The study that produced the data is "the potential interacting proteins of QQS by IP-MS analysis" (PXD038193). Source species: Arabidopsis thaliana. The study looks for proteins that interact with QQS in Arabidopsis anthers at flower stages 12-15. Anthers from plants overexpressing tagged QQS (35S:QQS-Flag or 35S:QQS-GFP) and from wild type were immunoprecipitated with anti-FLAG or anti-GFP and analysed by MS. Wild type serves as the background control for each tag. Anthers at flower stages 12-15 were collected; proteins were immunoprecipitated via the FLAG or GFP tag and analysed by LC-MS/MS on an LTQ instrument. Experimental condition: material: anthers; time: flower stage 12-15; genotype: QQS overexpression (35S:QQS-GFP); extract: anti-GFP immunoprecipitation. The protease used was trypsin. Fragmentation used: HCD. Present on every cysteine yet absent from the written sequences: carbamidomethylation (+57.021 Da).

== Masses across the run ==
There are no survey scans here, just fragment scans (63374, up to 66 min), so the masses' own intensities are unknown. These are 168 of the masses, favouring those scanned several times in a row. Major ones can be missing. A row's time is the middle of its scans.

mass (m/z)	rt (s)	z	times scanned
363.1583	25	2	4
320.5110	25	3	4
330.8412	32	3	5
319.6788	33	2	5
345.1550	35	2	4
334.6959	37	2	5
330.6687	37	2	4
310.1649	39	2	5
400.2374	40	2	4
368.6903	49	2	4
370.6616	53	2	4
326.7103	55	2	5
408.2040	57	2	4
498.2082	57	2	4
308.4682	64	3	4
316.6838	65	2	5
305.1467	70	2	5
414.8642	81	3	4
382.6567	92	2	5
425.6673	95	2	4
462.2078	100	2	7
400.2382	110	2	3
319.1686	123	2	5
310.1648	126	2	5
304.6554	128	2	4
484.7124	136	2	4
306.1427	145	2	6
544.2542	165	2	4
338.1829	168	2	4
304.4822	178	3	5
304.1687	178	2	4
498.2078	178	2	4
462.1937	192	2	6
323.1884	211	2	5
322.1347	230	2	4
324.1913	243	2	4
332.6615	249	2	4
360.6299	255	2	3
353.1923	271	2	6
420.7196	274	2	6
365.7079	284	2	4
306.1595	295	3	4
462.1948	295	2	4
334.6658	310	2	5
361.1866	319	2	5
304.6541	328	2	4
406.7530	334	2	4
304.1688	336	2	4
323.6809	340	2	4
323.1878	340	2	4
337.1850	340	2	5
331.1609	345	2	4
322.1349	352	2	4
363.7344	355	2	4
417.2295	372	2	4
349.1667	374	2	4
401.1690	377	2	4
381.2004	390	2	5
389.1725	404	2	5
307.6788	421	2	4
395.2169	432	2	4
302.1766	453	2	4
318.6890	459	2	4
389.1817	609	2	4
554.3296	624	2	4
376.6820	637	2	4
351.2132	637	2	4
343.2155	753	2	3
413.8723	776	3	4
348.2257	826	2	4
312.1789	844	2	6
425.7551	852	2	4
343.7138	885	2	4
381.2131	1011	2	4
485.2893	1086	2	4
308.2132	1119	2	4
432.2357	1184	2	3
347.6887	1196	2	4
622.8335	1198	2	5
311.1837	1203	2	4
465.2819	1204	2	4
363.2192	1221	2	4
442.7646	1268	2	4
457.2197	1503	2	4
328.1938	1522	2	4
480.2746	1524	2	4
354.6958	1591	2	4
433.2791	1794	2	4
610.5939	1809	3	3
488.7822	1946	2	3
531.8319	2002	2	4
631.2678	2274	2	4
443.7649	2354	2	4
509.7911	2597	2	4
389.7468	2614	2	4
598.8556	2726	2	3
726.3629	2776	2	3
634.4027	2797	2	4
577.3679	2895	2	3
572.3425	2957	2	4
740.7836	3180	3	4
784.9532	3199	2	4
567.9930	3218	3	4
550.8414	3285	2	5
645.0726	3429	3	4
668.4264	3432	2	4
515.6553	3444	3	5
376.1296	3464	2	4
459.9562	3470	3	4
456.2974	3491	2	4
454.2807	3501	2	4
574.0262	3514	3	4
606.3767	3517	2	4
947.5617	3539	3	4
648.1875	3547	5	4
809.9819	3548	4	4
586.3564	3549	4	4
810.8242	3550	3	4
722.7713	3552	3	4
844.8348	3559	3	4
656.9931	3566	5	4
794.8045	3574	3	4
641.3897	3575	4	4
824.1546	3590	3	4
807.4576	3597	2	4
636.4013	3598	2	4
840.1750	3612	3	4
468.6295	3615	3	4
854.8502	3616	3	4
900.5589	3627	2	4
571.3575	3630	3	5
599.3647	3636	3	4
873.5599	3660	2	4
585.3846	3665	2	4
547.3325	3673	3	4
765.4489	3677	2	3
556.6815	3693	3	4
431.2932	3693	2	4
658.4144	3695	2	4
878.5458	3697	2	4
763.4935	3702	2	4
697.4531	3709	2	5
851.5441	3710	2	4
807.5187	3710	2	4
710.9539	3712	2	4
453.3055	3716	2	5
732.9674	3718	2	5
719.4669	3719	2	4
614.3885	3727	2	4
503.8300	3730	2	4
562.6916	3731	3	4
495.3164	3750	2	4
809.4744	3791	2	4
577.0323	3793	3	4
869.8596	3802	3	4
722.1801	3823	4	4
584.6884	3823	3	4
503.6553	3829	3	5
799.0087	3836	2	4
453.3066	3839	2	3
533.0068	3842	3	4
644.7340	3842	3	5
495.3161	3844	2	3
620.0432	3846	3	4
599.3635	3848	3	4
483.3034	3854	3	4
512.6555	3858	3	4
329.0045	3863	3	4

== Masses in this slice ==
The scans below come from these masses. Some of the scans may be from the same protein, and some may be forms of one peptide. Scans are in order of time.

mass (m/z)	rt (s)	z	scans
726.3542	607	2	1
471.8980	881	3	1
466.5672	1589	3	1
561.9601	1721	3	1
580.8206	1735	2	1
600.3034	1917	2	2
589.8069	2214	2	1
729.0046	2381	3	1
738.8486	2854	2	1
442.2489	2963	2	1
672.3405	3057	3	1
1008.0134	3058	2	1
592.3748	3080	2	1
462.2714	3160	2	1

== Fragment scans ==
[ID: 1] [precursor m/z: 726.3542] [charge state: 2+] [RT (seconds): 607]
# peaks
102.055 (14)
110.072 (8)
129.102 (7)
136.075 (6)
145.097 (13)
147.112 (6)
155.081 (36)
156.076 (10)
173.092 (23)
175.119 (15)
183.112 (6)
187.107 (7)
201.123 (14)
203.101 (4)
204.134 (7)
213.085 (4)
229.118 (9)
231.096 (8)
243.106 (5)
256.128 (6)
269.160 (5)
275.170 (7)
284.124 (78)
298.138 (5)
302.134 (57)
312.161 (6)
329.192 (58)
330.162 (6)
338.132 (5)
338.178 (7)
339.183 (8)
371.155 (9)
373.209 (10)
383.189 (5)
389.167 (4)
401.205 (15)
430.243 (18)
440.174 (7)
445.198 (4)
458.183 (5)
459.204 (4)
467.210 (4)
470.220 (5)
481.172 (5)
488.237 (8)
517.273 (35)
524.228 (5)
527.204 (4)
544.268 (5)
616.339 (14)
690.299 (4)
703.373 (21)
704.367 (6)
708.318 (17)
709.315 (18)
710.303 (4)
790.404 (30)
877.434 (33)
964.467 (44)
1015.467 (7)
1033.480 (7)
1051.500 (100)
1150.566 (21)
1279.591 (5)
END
Ion assignments: 175.119 y1, 329.192 y3, 430.243 y4, 517.273 y5, 616.339 y6, 703.373 y7, 790.404 y8, 877.434 y9, 964.467 y10, 1051.500 y11, 1150.566 y12, 173.092 b2, 302.134 b3, 401.205 b4, 488.237 b5, 1033.480 y11-H2O, 155.081 b2-H2O, 284.124 b3-H2O, 383.189 b4-H2O, 470.220 b5-H2O, 145.097 a2, 373.209 a4, 187.107 internal-VS, 201.123 internal-EV-CO, 203.101 internal-TE-CO, 213.085 internal-TE-H2O, 229.118 internal-EV, 231.096 internal-TE, 256.128 internal-TPG, 102.055 imm. E
Candidate sequences:
1. ATEVSSSSSVSTPGR - 0.99
From: hypothetical protein (AN1_LOCUS6189, A0A654EN28)

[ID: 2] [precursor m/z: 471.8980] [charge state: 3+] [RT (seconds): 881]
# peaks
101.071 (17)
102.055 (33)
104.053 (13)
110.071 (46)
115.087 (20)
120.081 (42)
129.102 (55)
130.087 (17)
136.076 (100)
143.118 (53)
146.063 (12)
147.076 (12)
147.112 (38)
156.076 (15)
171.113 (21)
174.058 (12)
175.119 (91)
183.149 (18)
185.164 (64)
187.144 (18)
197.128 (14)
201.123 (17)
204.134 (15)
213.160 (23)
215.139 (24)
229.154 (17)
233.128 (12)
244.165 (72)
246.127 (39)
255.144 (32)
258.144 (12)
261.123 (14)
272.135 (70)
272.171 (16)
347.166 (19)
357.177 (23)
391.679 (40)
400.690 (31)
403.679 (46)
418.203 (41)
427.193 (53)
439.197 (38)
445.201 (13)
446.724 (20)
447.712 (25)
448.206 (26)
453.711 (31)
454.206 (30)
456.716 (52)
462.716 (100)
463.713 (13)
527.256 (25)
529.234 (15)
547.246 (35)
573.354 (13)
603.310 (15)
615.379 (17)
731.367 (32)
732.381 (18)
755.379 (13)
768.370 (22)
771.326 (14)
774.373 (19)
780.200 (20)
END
Ion assignments: 175.119 y1, 347.166 y3, 418.203 y4, 547.246 y5, 774.373 y8, 768.370 b7, 272.135 y2-H2O, 529.234 y5-H2O, 215.139 a2, 357.177 internal-GAVE, 102.055 imm. E, 104.053 imm. M, 110.071 imm. H
Candidate sequences:
1. LEM[+15.9949]HIGAVEAGDR - 0.99
From: Adenine phosphoribosyltransferase 3 (APT3, Q9SUW2)

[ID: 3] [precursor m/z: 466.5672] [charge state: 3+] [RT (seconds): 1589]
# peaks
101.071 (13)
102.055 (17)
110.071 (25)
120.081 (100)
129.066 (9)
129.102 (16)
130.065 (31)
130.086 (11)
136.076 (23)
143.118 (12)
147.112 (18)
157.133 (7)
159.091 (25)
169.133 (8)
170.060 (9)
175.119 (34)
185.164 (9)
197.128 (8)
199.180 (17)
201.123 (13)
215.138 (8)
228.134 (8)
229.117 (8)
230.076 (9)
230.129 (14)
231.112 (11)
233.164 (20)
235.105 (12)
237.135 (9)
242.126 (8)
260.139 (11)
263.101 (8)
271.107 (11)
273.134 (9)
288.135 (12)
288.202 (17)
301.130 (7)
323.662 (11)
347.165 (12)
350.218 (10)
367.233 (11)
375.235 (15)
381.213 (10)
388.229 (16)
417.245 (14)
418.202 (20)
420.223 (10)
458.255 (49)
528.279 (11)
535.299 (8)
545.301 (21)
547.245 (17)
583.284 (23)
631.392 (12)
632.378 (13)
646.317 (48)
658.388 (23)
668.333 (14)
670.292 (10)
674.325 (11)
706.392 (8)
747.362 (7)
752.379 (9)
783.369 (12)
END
Compared with scan 2, this peptide measures about 15.99 Da lighter. Recurring here: scan 2's y1, y3, y4 and y5. Moved by the same mass: that scan's b7 to 752.379.
Ion assignments: 175.119 y1, 347.165 y3, 418.202 y4, 547.245 y5, 646.317 y6, 323.662 y6²⁺, 752.379 b7, 215.138 a2, 102.055 imm. E, 110.071 imm. H
Candidate sequences:
1. LEMHIGAVEAGDR - 0.90
From: Adenine phosphoribosyltransferase 3 (APT3, Q9SUW2)

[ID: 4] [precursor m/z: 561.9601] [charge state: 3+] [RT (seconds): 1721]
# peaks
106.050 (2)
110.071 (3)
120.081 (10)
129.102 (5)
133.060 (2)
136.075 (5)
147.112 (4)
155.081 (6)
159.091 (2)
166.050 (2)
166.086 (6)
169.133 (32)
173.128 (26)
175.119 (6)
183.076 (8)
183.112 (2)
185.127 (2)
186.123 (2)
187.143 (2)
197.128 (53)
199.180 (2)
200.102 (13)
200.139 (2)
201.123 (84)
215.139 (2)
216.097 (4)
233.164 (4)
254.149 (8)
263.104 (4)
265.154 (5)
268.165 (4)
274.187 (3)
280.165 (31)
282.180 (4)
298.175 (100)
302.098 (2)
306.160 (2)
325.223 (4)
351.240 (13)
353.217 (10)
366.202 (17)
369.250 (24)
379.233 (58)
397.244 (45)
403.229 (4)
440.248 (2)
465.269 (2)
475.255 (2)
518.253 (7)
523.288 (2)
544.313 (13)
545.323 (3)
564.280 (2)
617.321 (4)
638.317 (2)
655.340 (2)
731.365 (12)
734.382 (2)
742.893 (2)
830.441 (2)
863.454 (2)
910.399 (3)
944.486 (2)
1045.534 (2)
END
Ion assignments: 175.119 y1, 274.187 y2, 403.229 y3, 518.253 y4, 617.321 y5, 731.365 y6, 830.441 y7, 944.486 y8, 1045.534 y9, 742.893 y14²⁺, 200.102 b2, 734.382 y14-NH3²⁺, 183.076 b2-NH3
Candidate sequences:
1. AQPGLTATNVNVDEVR - 0.90
From: hypothetical protein (AN1_LOCUS6189, A0A654EN28)

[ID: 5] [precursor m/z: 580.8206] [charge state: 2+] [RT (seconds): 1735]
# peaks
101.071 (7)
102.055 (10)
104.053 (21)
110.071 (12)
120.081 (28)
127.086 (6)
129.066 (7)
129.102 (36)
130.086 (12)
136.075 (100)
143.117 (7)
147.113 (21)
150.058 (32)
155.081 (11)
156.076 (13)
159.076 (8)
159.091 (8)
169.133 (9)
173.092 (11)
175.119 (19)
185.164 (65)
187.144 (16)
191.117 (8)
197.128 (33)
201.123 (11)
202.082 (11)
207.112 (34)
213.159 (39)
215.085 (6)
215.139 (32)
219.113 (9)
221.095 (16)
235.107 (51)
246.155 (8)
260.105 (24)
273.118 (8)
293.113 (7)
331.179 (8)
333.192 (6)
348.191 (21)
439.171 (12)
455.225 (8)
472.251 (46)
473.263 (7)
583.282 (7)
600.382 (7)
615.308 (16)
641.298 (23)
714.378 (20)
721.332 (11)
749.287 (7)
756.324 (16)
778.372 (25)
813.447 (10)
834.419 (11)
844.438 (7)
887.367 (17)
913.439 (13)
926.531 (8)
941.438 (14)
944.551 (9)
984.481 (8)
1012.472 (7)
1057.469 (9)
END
Ion assignments: 147.113 y1, 472.251 y4, 714.378 y6, 813.447 y7, 926.531 y8, 235.107 b2, 348.191 b3, 129.102 y1-H2O, 130.086 y1-NH3, 455.225 y4-NH3, 583.282 y5-H2O, 207.112 a2, 102.055 imm. E, 136.075 imm. Y
Candidate sequences:
1. YALVLEPNNK - 0.99
From: Outer envelope protein 64, chloroplastic (OEP64, Q9LVH5)

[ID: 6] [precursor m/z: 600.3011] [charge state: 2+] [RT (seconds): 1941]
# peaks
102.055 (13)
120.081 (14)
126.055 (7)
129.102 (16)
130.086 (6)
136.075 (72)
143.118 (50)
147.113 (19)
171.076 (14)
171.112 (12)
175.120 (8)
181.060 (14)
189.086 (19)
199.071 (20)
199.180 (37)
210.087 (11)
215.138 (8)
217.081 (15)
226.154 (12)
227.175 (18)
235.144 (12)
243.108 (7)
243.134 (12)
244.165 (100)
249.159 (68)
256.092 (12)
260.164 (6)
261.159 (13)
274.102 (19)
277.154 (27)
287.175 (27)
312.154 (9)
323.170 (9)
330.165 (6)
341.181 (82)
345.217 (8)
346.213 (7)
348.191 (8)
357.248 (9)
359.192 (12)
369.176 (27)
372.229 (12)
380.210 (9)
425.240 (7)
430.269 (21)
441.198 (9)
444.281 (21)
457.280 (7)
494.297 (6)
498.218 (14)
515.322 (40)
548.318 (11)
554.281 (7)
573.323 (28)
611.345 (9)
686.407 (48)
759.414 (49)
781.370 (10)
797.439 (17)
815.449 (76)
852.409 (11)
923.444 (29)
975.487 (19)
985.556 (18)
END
Ion assignments: 147.113 y1, 494.297 y4, 781.370 y7, 852.409 y8, 923.444 y9, 277.154 b2, 348.191 b3, 129.102 y1-H2O, 130.086 y1-NH3, 249.159 a2, 120.081 imm. F, 136.075 imm. Y
Candidate sequences:
1. YLAAGDDFSIK - 0.99
From: Protein TOPLESS (TPL, Q94AI7) (or a close relative)

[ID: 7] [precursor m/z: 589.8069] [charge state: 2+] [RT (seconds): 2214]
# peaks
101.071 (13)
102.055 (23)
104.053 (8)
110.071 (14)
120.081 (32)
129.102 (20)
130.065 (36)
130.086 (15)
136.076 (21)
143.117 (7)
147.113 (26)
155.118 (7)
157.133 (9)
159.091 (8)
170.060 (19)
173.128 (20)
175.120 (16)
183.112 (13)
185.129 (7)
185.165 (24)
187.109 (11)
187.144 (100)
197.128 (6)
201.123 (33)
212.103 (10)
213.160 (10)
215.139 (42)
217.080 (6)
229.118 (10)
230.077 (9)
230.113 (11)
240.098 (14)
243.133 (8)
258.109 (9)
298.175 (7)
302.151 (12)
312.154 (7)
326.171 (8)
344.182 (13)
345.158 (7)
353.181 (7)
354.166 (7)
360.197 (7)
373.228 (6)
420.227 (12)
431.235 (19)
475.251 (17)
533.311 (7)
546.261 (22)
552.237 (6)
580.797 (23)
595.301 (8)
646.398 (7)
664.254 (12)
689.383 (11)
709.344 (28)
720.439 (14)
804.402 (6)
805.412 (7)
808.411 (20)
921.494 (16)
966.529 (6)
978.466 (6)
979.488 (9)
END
Ion assignments: 175.120 y1, 595.301 y4, 709.344 y5, 808.411 y6, 921.494 y7, 258.109 b2, 240.098 b2-H2O, 353.181 b3-H2O, 354.166 b3-NH3, 101.071 a1, 230.113 a2, 580.797 p-H2O²⁺, 102.055 imm. E, 120.081 imm. F
Candidate sequences:
1. QEIVNCFLR - 0.90
From: Conserved oligomeric Golgi complex subunit 6 (COG6, Q6NMI3)

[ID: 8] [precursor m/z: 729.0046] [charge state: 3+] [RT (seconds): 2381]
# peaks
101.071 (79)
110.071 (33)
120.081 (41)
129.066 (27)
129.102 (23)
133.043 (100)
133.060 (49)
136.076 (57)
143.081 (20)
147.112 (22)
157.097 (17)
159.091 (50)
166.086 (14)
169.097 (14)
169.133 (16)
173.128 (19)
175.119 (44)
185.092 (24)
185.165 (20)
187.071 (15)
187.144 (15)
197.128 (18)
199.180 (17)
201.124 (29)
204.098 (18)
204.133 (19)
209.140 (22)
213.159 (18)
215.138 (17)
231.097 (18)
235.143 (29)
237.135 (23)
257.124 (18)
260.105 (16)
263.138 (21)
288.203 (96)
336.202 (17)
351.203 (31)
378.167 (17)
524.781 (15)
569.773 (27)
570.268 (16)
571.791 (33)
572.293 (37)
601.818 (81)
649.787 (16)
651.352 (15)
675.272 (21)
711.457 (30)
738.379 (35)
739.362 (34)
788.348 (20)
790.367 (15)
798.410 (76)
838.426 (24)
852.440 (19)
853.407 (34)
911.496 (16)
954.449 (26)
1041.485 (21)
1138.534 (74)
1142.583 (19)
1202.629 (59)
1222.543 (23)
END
Ion assignments: 175.119 y1, 288.203 y2, 651.352 y5, 738.379 y6, 853.407 y7, 954.449 y8, 1041.485 y9, 1138.534 y10, 569.773 y10²⁺, 649.787 y11²⁺, 215.138 b2, 675.272 b6, 788.348 b7, 197.128 b2-H2O, 187.144 a2, 101.071 imm. Q, 120.081 imm. F, 133.043 imm. C(cam)
Candidate sequences:
1. LTQDGCIVCPSTDSTFDLR - 0.99
From: hypothetical protein (AN1_LOCUS6189, A0A654EN28)

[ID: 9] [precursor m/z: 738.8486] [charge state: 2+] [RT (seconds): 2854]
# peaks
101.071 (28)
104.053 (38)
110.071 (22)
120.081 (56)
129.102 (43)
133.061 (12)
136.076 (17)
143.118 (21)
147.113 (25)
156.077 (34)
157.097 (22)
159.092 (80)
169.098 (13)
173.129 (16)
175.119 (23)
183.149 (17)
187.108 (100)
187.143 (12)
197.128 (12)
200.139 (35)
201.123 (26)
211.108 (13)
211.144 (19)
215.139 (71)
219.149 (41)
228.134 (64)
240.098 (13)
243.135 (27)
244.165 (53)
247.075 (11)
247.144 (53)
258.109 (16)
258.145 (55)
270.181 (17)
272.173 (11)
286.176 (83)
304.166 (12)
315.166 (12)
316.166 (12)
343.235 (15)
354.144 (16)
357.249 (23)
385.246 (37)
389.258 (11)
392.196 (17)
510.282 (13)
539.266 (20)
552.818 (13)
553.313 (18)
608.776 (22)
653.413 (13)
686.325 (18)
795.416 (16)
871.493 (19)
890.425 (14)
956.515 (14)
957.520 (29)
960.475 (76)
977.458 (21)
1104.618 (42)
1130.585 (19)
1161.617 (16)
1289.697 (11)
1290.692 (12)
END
Ion assignments: 147.113 y1, 392.196 y3, 539.266 y4, 890.425 y7, 977.458 y8, 243.135 b2, 129.102 y1-H2O, 608.776 y10-H2O²⁺, 215.139 a2, 101.071 imm. Q, 104.053 imm. M, 120.081 imm. F
Candidate sequences:
1. LEQESGFFFNMK - 0.99
From: Protein TOPLESS (TPL, Q94AI7) (or a close relative)

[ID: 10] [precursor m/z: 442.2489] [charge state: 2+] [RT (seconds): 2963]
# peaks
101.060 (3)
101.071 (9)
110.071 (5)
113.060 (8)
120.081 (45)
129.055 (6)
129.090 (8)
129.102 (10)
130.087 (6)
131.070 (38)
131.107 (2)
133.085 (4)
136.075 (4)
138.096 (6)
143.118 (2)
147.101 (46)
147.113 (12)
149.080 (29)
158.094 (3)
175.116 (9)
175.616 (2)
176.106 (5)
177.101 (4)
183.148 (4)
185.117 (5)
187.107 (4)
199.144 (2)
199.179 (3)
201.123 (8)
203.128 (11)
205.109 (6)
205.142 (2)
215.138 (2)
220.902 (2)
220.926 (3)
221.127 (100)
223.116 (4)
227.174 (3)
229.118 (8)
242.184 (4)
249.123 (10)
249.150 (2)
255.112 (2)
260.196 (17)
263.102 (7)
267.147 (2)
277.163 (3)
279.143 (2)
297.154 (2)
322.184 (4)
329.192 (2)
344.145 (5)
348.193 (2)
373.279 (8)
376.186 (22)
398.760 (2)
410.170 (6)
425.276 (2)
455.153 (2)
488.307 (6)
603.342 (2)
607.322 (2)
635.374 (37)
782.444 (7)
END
Ion assignments: 147.113 y1, 260.196 y2, 373.279 y3, 488.307 y4, 635.374 y5, 782.444 y6, 249.123 b2, 129.102 y1-H2O, 130.087 y1-NH3, 242.184 y2-H2O, 221.127 a2, 199.179 internal-IL-CO, 201.123 internal-DI-CO, 227.174 internal-IL, 229.118 internal-DI, 263.102 internal-FD, 376.186 internal-FDI, 410.170 internal-FFD, 120.081 imm. F
Candidate sequences:
1. TFFDILK - 0.99
From: Conserved oligomeric Golgi complex subunit 6 (COG6, Q6NMI3)

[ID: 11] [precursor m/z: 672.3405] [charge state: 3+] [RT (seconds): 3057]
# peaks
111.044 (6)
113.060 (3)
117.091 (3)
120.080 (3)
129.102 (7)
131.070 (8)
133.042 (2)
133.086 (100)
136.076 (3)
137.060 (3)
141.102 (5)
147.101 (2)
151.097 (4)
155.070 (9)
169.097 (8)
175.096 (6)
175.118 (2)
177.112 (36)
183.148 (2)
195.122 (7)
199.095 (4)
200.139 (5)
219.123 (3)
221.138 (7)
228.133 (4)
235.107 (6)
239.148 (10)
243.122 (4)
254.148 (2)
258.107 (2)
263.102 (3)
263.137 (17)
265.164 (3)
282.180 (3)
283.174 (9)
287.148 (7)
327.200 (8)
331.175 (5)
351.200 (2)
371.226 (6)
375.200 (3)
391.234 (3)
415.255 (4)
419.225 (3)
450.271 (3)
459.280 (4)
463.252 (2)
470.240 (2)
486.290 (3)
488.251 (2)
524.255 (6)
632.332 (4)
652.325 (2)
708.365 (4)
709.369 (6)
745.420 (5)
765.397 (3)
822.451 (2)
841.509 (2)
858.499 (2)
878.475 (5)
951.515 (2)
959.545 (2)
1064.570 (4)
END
Ion assignments: 195.122 y3²⁺, 486.290 y4, 841.509 y7, 228.133 b3, 371.226 y3-H2O, 129.102 a2, 200.139 a3, 133.042 imm. C(cam)
Candidate sequences:
1. VGAEVVECACVIELPELK - 0.60
From: Adenine phosphoribosyltransferase 3 (APT3, Q9SUW2), if the peptide is right

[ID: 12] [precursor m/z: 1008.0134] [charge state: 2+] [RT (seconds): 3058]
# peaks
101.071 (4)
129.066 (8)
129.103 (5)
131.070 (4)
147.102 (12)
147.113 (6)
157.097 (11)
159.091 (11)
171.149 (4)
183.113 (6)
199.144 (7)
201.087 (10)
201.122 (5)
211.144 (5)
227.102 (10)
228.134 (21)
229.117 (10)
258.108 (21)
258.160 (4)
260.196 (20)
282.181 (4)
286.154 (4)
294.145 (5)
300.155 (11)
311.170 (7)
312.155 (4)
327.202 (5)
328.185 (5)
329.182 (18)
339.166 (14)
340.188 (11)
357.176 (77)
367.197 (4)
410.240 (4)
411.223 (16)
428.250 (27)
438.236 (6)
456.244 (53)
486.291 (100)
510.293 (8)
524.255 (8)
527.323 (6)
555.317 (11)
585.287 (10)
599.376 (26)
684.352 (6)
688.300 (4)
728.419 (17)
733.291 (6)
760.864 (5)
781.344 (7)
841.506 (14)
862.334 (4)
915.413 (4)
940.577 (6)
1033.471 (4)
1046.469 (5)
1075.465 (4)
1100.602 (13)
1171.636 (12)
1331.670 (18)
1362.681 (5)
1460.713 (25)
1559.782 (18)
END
Ion assignments: 147.113 y1, 260.196 y2, 486.291 y4, 599.376 y5, 728.419 y6, 841.506 y7, 940.577 y8, 1100.602 y9, 1171.636 y10, 1331.670 y11, 1460.713 y12, 1559.782 y13, 157.097 b2, 228.134 b3, 357.176 b4, 456.244 b5, 555.317 b6, 684.352 b7, 339.166 b4-H2O, 438.236 b5-H2O, 129.103 a2, 329.182 a4, 428.250 a5, 101.071 internal-GA-CO, 129.066 internal-GA, 171.149 internal-VV-CO, 199.144 internal-VV, 201.087 internal-AE, 201.122 internal-EV-CO, 211.144 internal-LP, 227.102 internal-PE, 229.117 internal-EV, 258.108 internal-GAE, 300.155 internal-AEV, 328.185 internal-EVV, 340.188 internal-ELP
Candidate sequences:
1. VGAEVVECACVIELPELK - 0.99
From: Adenine phosphoribosyltransferase 3 (APT3, Q9SUW2)

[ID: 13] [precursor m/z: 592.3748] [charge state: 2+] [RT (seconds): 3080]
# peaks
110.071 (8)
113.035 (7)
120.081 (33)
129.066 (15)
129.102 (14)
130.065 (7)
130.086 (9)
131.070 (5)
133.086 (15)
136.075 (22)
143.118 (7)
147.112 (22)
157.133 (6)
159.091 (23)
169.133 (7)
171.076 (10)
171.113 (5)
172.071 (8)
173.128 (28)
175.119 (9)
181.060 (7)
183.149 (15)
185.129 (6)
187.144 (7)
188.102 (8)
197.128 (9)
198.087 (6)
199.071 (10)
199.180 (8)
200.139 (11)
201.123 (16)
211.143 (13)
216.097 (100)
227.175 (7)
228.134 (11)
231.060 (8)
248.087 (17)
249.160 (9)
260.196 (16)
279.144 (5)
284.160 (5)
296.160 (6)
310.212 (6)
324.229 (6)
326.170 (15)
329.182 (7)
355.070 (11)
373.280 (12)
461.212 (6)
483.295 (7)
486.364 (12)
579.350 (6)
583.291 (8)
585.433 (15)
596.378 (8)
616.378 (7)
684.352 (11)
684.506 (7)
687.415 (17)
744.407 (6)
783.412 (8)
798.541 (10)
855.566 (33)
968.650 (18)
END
Ion assignments: 147.112 y1, 260.196 y2, 373.280 y3, 486.364 y4, 585.433 y5, 684.506 y6, 798.541 y7, 855.566 y8, 968.650 y9, 216.097 b2, 329.182 b3, 129.102 y1-H2O, 130.086 y1-NH3, 198.087 b2-H2O, 199.071 b2-NH3, 188.102 a2
Candidate sequences:
1. TNLGNVVLLLK - 0.99
From: Pre-mRNA-splicing factor ATP-dependent RNA helicase DEAH7 (CUV, F4K2E9)

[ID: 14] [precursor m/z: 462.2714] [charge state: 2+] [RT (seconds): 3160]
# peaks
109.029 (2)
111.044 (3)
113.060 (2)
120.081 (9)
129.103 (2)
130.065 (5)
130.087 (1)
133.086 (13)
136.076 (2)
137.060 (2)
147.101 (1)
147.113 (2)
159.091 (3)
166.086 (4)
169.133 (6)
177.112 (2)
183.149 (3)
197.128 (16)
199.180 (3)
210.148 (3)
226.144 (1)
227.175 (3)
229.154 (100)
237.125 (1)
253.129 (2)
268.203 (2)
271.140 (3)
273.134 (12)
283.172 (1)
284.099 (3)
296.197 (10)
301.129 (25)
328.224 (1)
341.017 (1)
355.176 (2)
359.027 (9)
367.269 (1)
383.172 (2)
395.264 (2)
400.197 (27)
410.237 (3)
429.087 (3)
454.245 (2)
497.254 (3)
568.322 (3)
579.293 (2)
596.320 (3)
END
Ion assignments: 229.154 y2, 328.224 y3, 301.129 b2, 400.197 b3, 497.254 b4, 596.320 b5, 284.099 b2-NH3, 383.172 b3-NH3, 579.293 b5-NH3, 273.134 a2, 568.322 a5, 169.133 internal-VP-CO, 197.128 internal-VP, 296.197 internal-VPV, 395.264 internal-VPVV, 159.091 imm. W
Candidate sequences:
1. NWVPVVPL - 0.95
From: hypothetical protein (AN1_LOCUS6189, A0A654EN28)

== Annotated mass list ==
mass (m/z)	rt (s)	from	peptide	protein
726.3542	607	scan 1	ATEVSSSSSVSTPGR	hypothetical protein (A0A654EN28)
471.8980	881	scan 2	LEM[+15.9949]HIGAVEAGDR	APT3
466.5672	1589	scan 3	LEMHIGAVEAGDR	APT3
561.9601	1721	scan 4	AQPGLTATNVNVDEVR	hypothetical protein (A0A654EN28)
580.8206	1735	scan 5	YALVLEPNNK	OEP64
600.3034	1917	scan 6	YLAAGDDFSIK	TPL (or a close relative)
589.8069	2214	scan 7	QEIVNCFLR	COG6
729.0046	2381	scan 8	LTQDGCIVCPSTDSTFDLR	hypothetical protein (A0A654EN28)
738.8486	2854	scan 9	LEQESGFFFNMK	TPL (or a close relative)
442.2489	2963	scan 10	TFFDILK	COG6
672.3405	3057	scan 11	VGAEVVECACVIELPELK (uncertain)	APT3, if the peptide is right
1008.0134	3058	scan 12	VGAEVVECACVIELPELK	APT3
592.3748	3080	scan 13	TNLGNVVLLLK	CUV
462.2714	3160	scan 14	NWVPVVPL	hypothetical protein (A0A654EN28)

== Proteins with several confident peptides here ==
- Scans 1, 4, 8 and 14: 4 peptides of hypothetical protein (AN1_LOCUS6189, A0A654EN28). These scans cover residues 65-87, 136-154 and 212-227 of its 287 residues.
- Scans 2, 3 and 12: 2 peptides of Adenine phosphoribosyltransferase 3 (APT3, Q9SUW2). These scans cover residues 113-125 and 149-166 of its 183 residues. Scan 11 may belong here too.
- Scans 6 and 9: 2 peptides of Protein TOPLESS (TPL, Q94AI7). These scans cover residues 28-39 and 612-622 of its 1131 residues. Each could also come from a close relative.
- Scans 7 and 10: 2 peptides of Conserved oligomeric Golgi complex subunit 6 (COG6, Q6NMI3). These scans cover residues 125-133 and 400-406 of its 680 residues.